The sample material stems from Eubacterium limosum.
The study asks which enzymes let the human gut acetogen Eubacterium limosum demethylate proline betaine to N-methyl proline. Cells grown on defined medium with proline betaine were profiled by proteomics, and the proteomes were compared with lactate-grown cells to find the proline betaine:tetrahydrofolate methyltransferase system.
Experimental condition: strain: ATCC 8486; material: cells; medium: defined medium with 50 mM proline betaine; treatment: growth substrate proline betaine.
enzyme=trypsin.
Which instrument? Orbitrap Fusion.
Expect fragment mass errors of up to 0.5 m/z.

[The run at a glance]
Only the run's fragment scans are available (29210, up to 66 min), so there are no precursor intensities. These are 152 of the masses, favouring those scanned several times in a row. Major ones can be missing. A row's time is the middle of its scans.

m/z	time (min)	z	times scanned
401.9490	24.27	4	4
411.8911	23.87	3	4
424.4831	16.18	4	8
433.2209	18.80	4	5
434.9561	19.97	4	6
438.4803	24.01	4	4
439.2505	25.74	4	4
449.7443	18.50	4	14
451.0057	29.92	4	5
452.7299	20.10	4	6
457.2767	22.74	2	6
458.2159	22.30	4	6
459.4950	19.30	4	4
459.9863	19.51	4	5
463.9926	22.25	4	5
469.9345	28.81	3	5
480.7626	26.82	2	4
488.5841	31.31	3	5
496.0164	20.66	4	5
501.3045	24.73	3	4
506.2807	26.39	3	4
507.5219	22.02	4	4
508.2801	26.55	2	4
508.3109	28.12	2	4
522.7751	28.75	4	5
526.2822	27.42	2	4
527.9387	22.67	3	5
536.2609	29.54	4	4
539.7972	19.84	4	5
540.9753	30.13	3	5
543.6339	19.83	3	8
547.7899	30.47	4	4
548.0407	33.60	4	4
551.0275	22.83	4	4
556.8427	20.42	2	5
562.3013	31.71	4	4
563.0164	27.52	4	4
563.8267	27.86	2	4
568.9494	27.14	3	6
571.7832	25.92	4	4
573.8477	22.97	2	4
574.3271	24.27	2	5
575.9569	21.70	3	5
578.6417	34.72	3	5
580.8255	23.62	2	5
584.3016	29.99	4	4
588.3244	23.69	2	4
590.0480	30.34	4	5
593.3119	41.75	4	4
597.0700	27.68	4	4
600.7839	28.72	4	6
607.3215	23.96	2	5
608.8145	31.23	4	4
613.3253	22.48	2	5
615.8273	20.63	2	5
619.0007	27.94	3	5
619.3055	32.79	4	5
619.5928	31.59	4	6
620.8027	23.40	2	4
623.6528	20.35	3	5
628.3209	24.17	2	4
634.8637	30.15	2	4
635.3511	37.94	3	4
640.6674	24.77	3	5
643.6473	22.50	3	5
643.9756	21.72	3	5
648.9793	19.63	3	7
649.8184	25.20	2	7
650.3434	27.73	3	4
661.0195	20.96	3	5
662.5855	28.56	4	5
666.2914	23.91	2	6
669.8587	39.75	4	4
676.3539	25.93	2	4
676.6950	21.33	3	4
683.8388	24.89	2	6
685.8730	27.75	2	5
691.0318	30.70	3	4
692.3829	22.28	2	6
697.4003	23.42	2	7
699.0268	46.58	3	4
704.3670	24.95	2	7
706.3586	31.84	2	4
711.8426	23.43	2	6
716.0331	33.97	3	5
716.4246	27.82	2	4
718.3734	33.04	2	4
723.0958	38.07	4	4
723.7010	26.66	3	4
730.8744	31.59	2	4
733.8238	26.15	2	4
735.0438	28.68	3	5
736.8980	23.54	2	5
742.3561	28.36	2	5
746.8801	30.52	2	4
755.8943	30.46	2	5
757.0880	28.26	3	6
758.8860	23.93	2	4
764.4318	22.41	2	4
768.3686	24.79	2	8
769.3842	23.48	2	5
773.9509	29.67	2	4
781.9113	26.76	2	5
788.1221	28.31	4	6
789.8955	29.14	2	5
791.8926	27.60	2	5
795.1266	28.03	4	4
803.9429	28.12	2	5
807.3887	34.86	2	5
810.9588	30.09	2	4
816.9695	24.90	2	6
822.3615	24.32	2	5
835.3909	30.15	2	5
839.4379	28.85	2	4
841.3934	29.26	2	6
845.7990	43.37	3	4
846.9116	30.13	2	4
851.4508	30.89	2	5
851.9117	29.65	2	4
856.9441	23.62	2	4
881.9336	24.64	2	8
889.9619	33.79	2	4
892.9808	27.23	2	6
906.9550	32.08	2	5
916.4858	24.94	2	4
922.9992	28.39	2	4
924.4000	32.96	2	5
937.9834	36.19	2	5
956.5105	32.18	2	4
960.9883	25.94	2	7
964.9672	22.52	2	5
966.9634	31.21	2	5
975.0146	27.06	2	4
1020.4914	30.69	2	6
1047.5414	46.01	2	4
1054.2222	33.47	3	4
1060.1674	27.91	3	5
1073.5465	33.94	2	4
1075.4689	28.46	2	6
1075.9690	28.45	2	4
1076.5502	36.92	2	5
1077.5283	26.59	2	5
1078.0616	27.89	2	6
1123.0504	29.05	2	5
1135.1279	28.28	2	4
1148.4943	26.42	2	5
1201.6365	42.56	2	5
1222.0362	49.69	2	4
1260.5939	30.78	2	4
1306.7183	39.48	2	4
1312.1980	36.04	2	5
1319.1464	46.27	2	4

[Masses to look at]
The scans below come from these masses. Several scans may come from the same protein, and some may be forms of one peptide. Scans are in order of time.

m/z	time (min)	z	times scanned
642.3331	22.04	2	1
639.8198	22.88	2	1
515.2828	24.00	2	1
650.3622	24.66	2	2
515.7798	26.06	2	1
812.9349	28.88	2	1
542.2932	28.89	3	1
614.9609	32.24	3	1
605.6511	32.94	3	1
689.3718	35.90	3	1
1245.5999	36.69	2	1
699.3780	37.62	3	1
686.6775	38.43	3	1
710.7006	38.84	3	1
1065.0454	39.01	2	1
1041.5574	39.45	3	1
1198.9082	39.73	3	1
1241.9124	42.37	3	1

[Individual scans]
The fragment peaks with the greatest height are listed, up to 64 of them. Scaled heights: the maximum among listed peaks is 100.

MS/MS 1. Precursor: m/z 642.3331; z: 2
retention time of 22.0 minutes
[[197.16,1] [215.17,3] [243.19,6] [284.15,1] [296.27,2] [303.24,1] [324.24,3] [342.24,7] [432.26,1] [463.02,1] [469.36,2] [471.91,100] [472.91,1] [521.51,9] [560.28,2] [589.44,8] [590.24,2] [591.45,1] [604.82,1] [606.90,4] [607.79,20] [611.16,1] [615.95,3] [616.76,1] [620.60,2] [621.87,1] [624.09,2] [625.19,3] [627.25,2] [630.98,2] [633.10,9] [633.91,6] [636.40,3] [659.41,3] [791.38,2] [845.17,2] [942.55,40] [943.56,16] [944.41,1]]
What each peak is:
a_2	215.17
b_2	243.19
y_2	303.24
b_3-H2O	324.24
b_3	342.24
y_3	432.26
y_8^2	471.91
y_9^2	521.51
y_4	560.28
prec-H2O^2	633.10
y_5	659.41
y_8	942.55
y_8+i	943.56
Ranked matches: {"ELVPGEVQEQR": "confident"}
Source protein: LPXTG-motif cell wall anchor domain-containing protein (B2M23_09170, A0AAC9QU48)

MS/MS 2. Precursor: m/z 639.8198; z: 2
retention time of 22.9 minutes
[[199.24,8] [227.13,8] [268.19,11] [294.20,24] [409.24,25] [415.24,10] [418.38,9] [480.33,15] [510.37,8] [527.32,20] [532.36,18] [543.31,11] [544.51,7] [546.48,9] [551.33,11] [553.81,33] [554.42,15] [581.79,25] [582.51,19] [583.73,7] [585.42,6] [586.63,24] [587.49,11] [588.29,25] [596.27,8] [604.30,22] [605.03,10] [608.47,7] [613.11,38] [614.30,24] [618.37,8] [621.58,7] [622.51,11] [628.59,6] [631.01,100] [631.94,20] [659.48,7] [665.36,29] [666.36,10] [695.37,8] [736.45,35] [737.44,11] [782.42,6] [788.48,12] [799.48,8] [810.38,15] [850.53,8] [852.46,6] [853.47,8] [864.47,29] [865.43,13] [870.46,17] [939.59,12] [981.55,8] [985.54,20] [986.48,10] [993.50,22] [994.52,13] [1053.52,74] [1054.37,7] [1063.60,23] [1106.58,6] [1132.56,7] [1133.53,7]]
What each peak is:
b_3-H2O	268.19
y_2	294.20
y_3	409.24
b_4	415.24
y_4	480.33
b_5	543.31
y_5	551.33
y_10^2	553.81
b_6-H2O	596.27
y_11^2	604.30
prec-H2O^2	631.01
y_6	665.36
y_6+i	666.36
y_7	736.45
y_7+i	737.44
b_8-NH3	782.42
b_8	799.48
b_9-H2O	852.46
b_9-NH3	853.47
y_8	864.47
y_8+i	865.43
b_9	870.46
b_10	985.54
b_10+i	986.48
y_9	993.50
y_9+i	994.52
y_10	1106.58
b_11	1132.56
Ranked matches: {"ATLEQANAADFK": "confident"}
Source protein: Probable tRNA sulfurtransferase (thiI, A0AAC9QXX2)

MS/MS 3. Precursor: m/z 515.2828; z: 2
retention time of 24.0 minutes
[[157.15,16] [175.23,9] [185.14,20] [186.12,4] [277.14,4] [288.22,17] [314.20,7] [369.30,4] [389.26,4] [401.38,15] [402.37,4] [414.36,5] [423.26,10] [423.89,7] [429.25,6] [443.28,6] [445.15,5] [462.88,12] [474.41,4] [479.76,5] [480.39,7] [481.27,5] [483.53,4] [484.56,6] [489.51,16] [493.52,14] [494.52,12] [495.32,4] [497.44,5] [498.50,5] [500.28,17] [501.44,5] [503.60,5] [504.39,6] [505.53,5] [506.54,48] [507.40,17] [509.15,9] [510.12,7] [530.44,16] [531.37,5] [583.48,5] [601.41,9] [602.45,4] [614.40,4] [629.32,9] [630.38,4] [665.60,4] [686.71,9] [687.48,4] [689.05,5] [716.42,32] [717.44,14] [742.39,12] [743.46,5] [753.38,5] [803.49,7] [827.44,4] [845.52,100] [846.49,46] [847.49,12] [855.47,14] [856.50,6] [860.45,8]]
What each peak is:
a_2 or y_1-H2O	157.15
y_1	175.23
b_2	185.14
y_2	288.22
b_3	314.20
y_3	401.38
y_3+i	402.37
y_7^2	423.26
b_4	429.25
y_8^2	479.76
b_5	500.28
b_5+i	501.44
prec-H2O^2	506.54
y_4	530.44
y_4+i	531.37
y_5-H2O	583.48
y_5	601.41
y_5+i	602.45
b_6	629.32
b_6+i	630.38
y_6	716.42
y_6+i	717.44
b_7	742.39
b_7+i	743.46
y_7	845.52
y_7+i	846.49
b_8	855.47
b_8+i	856.50
Ranked matches: {"AIEDAEIIR": "confident"}
Source protein: Probable tRNA sulfurtransferase (thiI, A0AAC9QXX2)

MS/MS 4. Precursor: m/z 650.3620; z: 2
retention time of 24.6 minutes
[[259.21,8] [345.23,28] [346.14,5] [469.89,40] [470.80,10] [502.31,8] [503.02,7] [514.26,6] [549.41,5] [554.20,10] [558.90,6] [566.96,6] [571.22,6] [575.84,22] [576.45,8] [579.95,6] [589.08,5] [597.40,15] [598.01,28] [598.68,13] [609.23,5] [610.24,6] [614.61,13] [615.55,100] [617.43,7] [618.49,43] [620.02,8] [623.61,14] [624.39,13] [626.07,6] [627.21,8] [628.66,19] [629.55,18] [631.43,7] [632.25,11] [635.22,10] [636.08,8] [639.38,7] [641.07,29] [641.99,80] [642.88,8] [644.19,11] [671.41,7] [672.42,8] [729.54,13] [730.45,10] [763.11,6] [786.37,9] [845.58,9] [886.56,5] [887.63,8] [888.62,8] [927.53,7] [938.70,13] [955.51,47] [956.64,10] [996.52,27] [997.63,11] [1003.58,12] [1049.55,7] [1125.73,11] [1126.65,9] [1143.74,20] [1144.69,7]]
What each peak is:
y_3	345.23
b_4	514.26
y_5	571.22
b_6	729.54
y_7	786.37
a_8	927.53
b_8	955.51
b_8+i	956.64
y_9	996.52
y_9+i	997.63
b_10	1125.73
b_10+i	1126.65
y_10	1143.74
y_10+i	1144.69
Ranked matches: {"RFPIQSPELGR": "confident"}
Source protein: Probable tRNA sulfurtransferase (thiI, A0AAC9QXX2)

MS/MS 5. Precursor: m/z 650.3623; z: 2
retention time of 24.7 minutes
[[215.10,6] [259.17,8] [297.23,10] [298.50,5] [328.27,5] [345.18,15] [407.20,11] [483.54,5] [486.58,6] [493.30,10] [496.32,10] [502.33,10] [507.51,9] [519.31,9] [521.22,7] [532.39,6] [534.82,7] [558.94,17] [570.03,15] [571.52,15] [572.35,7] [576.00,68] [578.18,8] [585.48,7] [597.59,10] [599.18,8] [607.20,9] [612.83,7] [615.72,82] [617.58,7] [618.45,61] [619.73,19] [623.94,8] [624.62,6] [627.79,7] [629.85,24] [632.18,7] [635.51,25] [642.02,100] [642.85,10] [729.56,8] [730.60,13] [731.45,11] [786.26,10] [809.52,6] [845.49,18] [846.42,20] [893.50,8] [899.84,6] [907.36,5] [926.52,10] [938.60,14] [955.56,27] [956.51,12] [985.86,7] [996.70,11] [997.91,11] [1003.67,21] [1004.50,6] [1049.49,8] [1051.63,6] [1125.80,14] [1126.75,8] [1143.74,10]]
The same precursor as scan 4 and at about the same time. Shared peaks include that scan's b_6, b_8, b_10, y_3, y_5, y_9 and y_10.
What each peak is:
y_3-NH3	328.27
y_3	345.18
a_4	486.58
b_4-H2O	496.32
y_5	571.52
y_5+i	572.35
b_5-H2O	624.62
b_6	729.56
b_7-NH3	809.52
b_8-NH3	938.60
b_8	955.56
b_8+i	956.51
y_9	996.70
b_9-NH3	1051.63
b_10	1125.80
y_10	1143.74
Ranked matches: {"RFPIQSPELGR": "confident"}
Source protein: Probable tRNA sulfurtransferase (thiI, A0AAC9QXX2)

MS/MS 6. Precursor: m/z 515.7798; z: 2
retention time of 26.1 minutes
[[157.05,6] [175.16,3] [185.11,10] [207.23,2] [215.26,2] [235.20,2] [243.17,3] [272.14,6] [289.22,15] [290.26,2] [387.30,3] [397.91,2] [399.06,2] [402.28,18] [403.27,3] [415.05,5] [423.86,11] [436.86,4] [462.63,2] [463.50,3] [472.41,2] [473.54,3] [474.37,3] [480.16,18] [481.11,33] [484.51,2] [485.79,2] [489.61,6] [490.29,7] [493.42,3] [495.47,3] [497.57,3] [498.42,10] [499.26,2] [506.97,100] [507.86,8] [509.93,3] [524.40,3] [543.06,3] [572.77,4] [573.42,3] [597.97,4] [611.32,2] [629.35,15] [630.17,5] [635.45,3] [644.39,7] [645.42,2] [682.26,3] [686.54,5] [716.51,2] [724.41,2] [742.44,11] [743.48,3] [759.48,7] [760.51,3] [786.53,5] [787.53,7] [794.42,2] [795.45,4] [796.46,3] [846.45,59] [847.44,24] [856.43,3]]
What each peak is:
y_1	175.16
b_2	185.11
y_2	289.22
b_4	387.30
y_3	402.28
y_3+i	403.27
y_7^2	423.86
y_8^2	480.16
prec-H2O^2	506.97
b_6-H2O	611.32
b_6	629.35
b_6+i	630.17
y_5	644.39
y_5+i	645.42
b_7-H2O	724.41
b_7	742.44
b_7+i	743.48
y_6	759.48
y_6+i	760.51
y_7	846.45
y_7+i	847.44
b_8	856.43
Ranked matches: {"ALSDELLNR": "confident"}
Source protein: LPXTG-motif cell wall anchor domain-containing protein (B2M23_09170, A0AAC9QU48)

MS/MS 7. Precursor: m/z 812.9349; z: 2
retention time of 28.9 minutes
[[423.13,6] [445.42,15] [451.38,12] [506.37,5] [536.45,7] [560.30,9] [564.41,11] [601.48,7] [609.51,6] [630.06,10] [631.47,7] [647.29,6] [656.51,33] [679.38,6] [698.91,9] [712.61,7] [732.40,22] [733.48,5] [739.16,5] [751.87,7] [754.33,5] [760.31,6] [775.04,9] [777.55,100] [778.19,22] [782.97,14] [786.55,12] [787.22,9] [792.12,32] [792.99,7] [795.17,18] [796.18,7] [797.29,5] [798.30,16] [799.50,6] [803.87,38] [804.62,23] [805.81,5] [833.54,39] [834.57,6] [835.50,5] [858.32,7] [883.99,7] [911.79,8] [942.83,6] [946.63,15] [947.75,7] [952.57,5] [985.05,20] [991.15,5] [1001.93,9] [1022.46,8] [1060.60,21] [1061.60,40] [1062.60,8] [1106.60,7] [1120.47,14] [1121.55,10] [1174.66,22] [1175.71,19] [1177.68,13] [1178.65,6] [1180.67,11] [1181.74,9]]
What each peak is:
y_4	445.42
b_4	451.38
a_5	536.45
y_5	560.30
b_5	564.41
y_6	631.47
y_12^2	656.51
b_6	679.38
y_7	732.40
y_7+i	733.48
prec-H2O^2	803.87
y_8	833.54
y_8+i	834.57
y_9	946.63
y_9+i	947.75
y_10	1061.60
y_10+i	1062.60
y_11	1174.66
y_11+i	1175.71
b_11	1180.67
b_11+i	1181.74
Ranked matches: {"LSLHLDLTTADGNVR": "confident"}
Source protein: LPXTG-motif cell wall anchor domain-containing protein (B2M23_09170, A0AAC9QU48)

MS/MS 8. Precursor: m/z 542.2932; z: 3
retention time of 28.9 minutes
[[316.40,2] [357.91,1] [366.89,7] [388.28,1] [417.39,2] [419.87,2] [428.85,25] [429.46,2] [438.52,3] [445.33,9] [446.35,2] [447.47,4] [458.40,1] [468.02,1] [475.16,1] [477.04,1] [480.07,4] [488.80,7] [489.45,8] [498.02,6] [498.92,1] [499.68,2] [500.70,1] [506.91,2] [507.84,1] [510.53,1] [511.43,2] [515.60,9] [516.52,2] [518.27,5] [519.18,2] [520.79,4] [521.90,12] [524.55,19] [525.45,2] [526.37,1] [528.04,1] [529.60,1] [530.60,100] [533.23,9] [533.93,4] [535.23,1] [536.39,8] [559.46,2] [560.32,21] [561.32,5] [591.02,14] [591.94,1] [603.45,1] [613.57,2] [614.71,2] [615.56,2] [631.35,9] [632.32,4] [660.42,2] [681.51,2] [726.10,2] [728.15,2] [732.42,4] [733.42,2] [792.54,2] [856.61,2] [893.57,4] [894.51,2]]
Same neutral mass as scan 7, at another charge and at about the same time. The peaks in common include that scan's y_4, y_5, y_6 and y_7.
What each peak is:
y_7^2	366.89
y_4	445.33
y_4+i	446.35
b_8^2	447.47
b_9^2	498.02
b_10-H2O^2	524.55
b_10^2	533.23
y_5	560.32
y_5+i	561.32
b_11^2	591.02
y_6	631.35
y_6+i	632.32
y_7	732.42
y_7+i	733.42
b_8	893.57
b_8+i	894.51
Ranked matches: {"LSLHLDLTTADGNVR": "confident"}
Source protein: LPXTG-motif cell wall anchor domain-containing protein (B2M23_09170, A0AAC9QU48)

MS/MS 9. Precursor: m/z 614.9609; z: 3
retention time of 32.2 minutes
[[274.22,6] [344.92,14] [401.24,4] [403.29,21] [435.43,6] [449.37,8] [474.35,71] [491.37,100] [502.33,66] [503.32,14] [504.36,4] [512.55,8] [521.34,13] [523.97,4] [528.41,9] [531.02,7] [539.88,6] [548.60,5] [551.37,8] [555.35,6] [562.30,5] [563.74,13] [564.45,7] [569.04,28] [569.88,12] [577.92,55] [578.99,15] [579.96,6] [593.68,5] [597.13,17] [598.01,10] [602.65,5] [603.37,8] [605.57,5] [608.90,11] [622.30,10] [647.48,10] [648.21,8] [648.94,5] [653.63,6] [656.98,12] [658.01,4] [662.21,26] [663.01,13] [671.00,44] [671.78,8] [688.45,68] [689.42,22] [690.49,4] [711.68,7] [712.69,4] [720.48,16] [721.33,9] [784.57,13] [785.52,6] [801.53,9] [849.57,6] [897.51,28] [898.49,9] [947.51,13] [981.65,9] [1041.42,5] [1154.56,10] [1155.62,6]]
What each peak is:
y_2	274.22
y_5^2	344.92
y_6^2	401.24
y_3	403.29
y_7-H2O^2	449.37
y_4	502.33
y_4+i	503.32
b_9^2	521.34
y_8^2	523.97
b_10-H2O^2	569.04
b_10^2	577.92
prec-H2O^3	608.90
b_11^2	671.00
y_5	688.45
y_5+i	689.42
b_12^2	720.48
y_6	801.53
b_9	1041.42
b_10	1154.56
b_10+i	1155.62
Ranked matches: {"VDMHTPDMNLWVEVR via the M+1 peak": "probable"}
Source protein: Probable tRNA sulfurtransferase (thiI, A0AAC9QXX2)

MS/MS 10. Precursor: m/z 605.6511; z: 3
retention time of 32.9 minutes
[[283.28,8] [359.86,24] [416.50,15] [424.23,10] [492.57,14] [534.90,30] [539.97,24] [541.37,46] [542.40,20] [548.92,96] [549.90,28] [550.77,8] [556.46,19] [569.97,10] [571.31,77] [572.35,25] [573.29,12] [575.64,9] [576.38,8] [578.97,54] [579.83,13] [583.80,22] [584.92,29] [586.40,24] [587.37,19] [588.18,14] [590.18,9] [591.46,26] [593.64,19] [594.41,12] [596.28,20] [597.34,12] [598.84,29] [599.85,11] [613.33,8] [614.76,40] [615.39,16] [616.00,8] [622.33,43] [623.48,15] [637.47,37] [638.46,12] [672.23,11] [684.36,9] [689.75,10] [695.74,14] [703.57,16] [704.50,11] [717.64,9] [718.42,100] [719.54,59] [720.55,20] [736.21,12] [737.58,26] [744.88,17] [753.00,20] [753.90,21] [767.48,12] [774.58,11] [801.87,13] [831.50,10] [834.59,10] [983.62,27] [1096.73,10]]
What each peak is:
y_5^2	359.86
y_6^2	416.50
y_3	424.23
b_9^2	492.57
b_5	541.37
b_5+i	542.40
b_10^2	548.92
y_4	571.31
y_4+i	572.35
b_11^2	622.33
y_10^2	637.47
y_5	718.42
y_5+i	719.54
y_12^2	737.58
b_13^2	753.00
y_6	831.50
b_14^2 or y_14-H2O^2	834.59
b_9	983.62
b_10	1096.73
Ranked matches: {"KIVSLPDDDLFFNYK via the M+1 peak": "confident"}
Source protein: LPXTG-motif cell wall anchor domain-containing protein (B2M23_09170, A0AAC9QU48)

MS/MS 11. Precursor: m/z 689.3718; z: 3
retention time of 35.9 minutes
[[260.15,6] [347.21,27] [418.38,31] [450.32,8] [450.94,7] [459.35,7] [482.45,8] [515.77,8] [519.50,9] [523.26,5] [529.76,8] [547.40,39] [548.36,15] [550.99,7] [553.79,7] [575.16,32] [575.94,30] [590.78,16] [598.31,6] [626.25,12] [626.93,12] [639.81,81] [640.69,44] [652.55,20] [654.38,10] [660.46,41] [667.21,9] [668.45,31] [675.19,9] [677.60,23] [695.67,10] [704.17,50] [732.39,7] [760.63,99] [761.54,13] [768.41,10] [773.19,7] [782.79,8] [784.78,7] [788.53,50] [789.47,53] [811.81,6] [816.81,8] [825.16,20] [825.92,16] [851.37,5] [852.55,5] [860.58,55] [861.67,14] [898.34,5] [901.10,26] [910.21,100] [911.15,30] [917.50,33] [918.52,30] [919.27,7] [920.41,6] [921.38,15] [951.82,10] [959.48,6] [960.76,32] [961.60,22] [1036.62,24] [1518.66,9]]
What each peak is:
y_3	347.21
y_4	418.38
y_9-H2O^2	450.32
y_9^2	459.35
y_10^2	515.77
y_5	547.40
y_5+i	548.36
b_10^2 or y_16-H2O^3	575.16
b_11^2	639.81
y_6	660.46
b_12^2	668.45
b_13^2	704.17
b_14^2	760.63
y_8	788.53
b_15^2	825.16
b_16^2	860.58
b_17-H2O^2	901.10
b_17^2	910.21
y_9	917.50
b_18-H2O^2	951.82
b_18^2	960.76
b_9	1036.62
Ranked matches: {"IIVHLSEEDLEGALEAVTK": "confident"}
Source protein: Probable tRNA sulfurtransferase (thiI, A0AAC9QXX2)

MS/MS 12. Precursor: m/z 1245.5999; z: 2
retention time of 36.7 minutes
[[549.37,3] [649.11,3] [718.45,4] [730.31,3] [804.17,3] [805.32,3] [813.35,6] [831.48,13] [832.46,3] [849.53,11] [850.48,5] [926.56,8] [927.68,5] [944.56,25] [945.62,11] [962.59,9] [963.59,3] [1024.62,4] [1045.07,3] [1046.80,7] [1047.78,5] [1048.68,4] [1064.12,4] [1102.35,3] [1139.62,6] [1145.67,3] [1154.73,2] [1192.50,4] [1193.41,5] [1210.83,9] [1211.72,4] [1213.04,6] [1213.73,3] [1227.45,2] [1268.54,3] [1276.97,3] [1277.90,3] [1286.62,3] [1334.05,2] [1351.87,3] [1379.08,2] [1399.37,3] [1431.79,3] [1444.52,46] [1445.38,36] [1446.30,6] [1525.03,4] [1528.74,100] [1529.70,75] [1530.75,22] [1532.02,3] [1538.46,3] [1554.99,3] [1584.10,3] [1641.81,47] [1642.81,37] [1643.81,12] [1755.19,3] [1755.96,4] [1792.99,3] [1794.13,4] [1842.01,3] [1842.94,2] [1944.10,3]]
What each peak is:
b_7-H2O	718.45
b_8-H2O	831.48
b_8	849.53
b_8+i	850.48
b_9-H2O	944.56
b_9-H2O+i	945.62
b_9	962.59
b_9+i	963.59
y_8	1024.62
y_9	1139.62
y_10	1268.54
b_12	1351.87
y_11	1431.79
y_12	1528.74
y_12+i	1529.70
y_13	1641.81
y_13+i	1642.81
y_15	1842.01
y_15+i	1842.94
Ranked matches: {"IGTFETSILPYEDC(cam)C(cam)TIFVPK": "probable"}
Source protein: Probable tRNA sulfurtransferase (thiI, A0AAC9QXX2)

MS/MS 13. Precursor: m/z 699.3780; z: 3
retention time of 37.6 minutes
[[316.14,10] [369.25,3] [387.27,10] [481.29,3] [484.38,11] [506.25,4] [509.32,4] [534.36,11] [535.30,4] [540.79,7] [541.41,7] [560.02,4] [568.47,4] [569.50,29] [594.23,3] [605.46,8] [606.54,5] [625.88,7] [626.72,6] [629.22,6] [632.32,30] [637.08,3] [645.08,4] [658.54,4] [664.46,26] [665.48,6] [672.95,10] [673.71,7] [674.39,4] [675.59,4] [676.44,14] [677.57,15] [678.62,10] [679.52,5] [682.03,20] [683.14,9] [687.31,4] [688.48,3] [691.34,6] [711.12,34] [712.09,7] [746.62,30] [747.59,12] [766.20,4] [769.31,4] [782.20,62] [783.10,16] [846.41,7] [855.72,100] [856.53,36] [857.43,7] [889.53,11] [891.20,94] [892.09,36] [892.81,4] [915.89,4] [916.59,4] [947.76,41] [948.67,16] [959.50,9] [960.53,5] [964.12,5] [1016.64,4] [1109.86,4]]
What each peak is:
b_3	316.14
b_4-H2O	369.25
b_4	387.27
y_8^2	484.38
b_5	534.36
b_5+i	535.30
y_10^2	569.50
b_6	605.46
y_11^2	625.88
y_18^3	632.32
b_7	676.44
y_13^2	711.12
y_14^2	746.62
y_15^2	782.20
b_9	846.41
y_16^2	855.72
y_17^2	891.20
y_18^2	947.76
b_10	959.50
b_10+i	960.53
b_11	1016.64
Ranked matches: {"SDIAFAAGLLGLPLNHPDFK": "confident"}
Source protein: L-serine ammonia-lyase (B2M23_04610, A0AAC9QSI3)

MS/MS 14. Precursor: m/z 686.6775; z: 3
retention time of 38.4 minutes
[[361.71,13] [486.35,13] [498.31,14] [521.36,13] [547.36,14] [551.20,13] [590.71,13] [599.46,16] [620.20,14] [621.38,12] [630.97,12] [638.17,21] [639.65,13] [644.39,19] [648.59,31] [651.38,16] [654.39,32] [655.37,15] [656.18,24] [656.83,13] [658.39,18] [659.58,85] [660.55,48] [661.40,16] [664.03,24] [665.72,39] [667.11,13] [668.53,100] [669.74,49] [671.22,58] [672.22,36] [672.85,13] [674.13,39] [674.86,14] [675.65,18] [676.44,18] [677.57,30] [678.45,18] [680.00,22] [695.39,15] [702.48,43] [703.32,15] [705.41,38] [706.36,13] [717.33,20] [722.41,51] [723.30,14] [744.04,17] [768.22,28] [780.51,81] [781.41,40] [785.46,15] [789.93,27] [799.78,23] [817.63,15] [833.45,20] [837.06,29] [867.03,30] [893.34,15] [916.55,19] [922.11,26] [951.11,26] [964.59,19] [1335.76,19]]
What each peak is:
y_6^2	361.71
b_5	498.31
y_9^2	547.36
b_10^2	551.20
b_7	654.39
b_7+i	655.37
b_12-H2O^2	659.58
b_12^2	668.53
y_11^2	702.48
b_13^2	717.33
y_6	722.41
y_6+i	723.30
y_13^2	780.51
b_8	817.63
y_14^2	837.06
y_15^2	893.34
y_16^2	951.11
b_9	964.59
b_12	1335.76
Ranked matches: {"GVDLIGVYFHSFPFTSDR via the M+1 peak": "confident"}
Source protein: Probable tRNA sulfurtransferase (thiI, A0AAC9QXX2)

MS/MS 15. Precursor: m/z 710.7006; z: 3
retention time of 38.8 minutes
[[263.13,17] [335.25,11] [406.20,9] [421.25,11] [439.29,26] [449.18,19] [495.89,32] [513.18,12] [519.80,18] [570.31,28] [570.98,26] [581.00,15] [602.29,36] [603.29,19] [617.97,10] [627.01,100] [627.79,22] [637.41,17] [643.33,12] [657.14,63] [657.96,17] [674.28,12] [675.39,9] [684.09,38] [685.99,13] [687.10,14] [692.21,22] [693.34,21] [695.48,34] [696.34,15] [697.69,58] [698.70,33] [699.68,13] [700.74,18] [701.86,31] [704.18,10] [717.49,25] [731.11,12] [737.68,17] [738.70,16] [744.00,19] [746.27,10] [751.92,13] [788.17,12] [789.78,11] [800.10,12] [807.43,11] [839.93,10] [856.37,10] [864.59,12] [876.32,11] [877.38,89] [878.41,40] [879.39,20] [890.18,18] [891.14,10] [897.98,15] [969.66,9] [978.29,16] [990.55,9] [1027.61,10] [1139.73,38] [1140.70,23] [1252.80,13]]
What each peak is:
y_2	335.25
y_3	406.20
y_7^2	439.29
y_8^2	495.89
b_12^2	570.31
y_10^2	581.00
y_5	602.29
y_5+i	603.29
b_13-H2O^2	617.97
b_13^2	627.01
y_11^2	637.41
b_7	643.33
y_12^2	687.10
y_6	717.49
y_13^2	744.00
b_9	856.37
y_15^2	864.59
y_7	877.38
y_7+i	878.41
b_18^2	897.98
b_10	969.66
b_19^2	978.29
y_8	990.55
b_12	1139.73
b_12+i	1140.70
b_13	1252.80
Ranked matches: {"AASTALQNVLGLIC(cam)DPVAC(cam)R via the M+1 peak": "confident"}
Source protein: L-serine ammonia-lyase (B2M23_04610, A0AAC9QSI3)

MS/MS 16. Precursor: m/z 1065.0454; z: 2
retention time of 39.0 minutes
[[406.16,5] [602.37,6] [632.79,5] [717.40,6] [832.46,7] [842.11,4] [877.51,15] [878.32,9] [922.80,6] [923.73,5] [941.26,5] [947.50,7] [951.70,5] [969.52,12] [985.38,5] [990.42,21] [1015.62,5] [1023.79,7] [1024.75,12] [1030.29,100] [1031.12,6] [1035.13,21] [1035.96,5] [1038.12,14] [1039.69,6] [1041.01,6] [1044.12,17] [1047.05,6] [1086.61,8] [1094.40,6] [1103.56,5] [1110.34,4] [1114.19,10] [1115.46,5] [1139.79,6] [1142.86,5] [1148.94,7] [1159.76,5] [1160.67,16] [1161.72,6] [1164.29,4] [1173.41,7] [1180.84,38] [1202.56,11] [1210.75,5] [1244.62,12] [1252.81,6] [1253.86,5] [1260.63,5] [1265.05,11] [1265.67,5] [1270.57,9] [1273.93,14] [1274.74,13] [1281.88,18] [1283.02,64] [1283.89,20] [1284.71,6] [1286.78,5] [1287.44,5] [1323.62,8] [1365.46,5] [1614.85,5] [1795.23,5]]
What each peak is:
y_3	406.16
y_5	602.37
y_6	717.40
y_7	877.51
y_7+i	878.32
b_10-H2O	951.70
b_10	969.52
y_8	990.42
y_9-NH3	1086.61
y_9	1103.56
b_12	1139.79
y_10	1160.67
y_10+i	1161.72
b_13	1252.81
b_13+i	1253.86
y_11	1273.93
y_11+i	1274.74
y_14	1614.85
b_18	1795.23
Ranked matches: {"AASTALQNVLGLIC(cam)DPVAC(cam)R": "confident"}
Source protein: L-serine ammonia-lyase (B2M23_04610, A0AAC9QSI3)

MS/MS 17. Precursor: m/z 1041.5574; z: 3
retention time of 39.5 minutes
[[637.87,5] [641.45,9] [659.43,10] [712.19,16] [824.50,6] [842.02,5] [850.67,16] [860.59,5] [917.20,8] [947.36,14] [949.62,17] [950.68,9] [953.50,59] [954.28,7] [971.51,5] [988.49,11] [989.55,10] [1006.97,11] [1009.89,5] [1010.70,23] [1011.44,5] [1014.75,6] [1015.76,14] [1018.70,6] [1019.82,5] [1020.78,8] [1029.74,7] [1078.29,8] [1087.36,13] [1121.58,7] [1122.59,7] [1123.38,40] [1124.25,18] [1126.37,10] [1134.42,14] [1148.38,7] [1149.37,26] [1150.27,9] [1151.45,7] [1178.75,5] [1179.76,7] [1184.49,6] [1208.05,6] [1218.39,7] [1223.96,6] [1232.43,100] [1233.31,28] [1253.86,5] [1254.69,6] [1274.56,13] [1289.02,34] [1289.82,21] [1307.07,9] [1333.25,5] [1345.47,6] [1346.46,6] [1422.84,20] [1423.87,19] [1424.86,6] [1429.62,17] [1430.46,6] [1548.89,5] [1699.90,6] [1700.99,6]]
What each peak is:
b_6-H2O	641.45
b_6	659.43
y_14^2	712.19
b_16^2	850.67
y_18^2	917.20
y_9	949.62
y_9+i	950.68
y_28^3	953.50
y_10	1020.78
b_21^2	1087.36
y_11	1121.58
y_22^2	1134.42
y_12	1178.75
b_24^2	1208.05
y_24^2	1232.43
y_25^2	1289.02
y_26^2	1345.47
y_14	1422.84
y_28^2	1429.62
b_16	1699.90
b_16+i	1700.99
Ranked matches: {"YTPAILPVPAHEPAELPFGTAGALTAFLEK via the M+1 peak": "probable"}
Source protein: L-serine ammonia-lyase (B2M23_04610, A0AAC9QSI3)

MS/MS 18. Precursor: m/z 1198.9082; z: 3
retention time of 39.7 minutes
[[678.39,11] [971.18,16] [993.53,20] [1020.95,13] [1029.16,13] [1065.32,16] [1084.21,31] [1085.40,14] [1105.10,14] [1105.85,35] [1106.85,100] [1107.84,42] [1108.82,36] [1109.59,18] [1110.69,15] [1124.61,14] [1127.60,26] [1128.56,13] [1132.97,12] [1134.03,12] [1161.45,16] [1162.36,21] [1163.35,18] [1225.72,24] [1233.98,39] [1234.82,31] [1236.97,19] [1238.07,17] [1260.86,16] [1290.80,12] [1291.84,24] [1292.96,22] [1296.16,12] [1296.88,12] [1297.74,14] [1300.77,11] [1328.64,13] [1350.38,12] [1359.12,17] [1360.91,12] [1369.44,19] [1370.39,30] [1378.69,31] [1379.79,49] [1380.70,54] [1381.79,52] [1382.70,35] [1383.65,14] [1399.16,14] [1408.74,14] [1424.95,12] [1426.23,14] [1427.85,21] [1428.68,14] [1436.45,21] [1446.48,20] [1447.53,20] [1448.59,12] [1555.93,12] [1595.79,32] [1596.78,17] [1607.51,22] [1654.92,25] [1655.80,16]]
What each peak is: nothing assigned
Ranked matches: unknown

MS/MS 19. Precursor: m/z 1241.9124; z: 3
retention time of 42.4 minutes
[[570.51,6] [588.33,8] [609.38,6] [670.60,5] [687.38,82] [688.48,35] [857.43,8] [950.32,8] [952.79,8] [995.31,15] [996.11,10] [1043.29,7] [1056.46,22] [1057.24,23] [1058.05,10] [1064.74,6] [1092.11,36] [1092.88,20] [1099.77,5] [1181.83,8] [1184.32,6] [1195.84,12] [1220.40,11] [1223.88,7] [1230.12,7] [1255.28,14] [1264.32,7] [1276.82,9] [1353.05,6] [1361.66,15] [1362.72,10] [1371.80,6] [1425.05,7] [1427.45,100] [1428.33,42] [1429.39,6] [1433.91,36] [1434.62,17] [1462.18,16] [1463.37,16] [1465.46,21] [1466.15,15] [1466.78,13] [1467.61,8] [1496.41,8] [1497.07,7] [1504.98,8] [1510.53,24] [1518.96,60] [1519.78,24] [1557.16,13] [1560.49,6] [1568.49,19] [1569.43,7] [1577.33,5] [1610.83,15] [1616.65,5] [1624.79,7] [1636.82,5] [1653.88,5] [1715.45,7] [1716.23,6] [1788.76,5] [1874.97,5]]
What each peak is: nothing assigned
Ranked matches: none found

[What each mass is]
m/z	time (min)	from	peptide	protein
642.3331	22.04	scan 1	ELVPGEVQEQR	LPXTG-motif cell wall anchor domain-containing protein (A0AAC9QU48)
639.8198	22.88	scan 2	ATLEQANAADFK	thiI
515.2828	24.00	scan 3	AIEDAEIIR	thiI
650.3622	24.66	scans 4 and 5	RFPIQSPELGR	thiI
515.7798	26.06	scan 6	ALSDELLNR	LPXTG-motif cell wall anchor domain-containing protein (A0AAC9QU48)
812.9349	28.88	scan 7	LSLHLDLTTADGNVR	LPXTG-motif cell wall anchor domain-containing protein (A0AAC9QU48)
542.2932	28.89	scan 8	LSLHLDLTTADGNVR	LPXTG-motif cell wall anchor domain-containing protein (A0AAC9QU48)
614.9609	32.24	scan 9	VDMHTPDMNLWVEVR via the M+1 peak	thiI
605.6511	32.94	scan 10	KIVSLPDDDLFFNYK via the M+1 peak	LPXTG-motif cell wall anchor domain-containing protein (A0AAC9QU48)
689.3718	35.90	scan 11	IIVHLSEEDLEGALEAVTK	thiI
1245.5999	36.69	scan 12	IGTFETSILPYEDC(cam)C(cam)TIFVPK	thiI
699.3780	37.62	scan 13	SDIAFAAGLLGLPLNHPDFK	L-serine ammonia-lyase (A0AAC9QSI3)
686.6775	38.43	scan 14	GVDLIGVYFHSFPFTSDR via the M+1 peak	thiI
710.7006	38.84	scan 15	AASTALQNVLGLIC(cam)DPVAC(cam)R via the M+1 peak	L-serine ammonia-lyase (A0AAC9QSI3)
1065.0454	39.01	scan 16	AASTALQNVLGLIC(cam)DPVAC(cam)R	L-serine ammonia-lyase (A0AAC9QSI3)
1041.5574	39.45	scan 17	YTPAILPVPAHEPAELPFGTAGALTAFLEK via the M+1 peak	L-serine ammonia-lyase (A0AAC9QSI3)
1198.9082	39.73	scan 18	unassigned	-
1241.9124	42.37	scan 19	unassigned	-

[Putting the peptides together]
- Scans 1, 6, 7, 8 and 10: 4 peptides of LPXTG-motif cell wall anchor domain-containing protein (B2M23_09170, A0AAC9QU48). These scans cover residues 44-69 and 101-124 of its 238 residues.
- Scans 2, 3, 4, 5, 9, 11, 12 and 14: 7 peptides of Probable tRNA sulfurtransferase (thiI, A0AAC9QXX2). These scans cover residues 49-67, 90-101, 113-123, 138-152, 197-214, 327-347 and 376-384 of its 385 residues.
- Scans 13, 15, 16 and 17: 3 peptides of L-serine ammonia-lyase (B2M23_04610, A0AAC9QSI3). These scans cover residues 64-83, 215-244 and 436-455 of its 532 residues.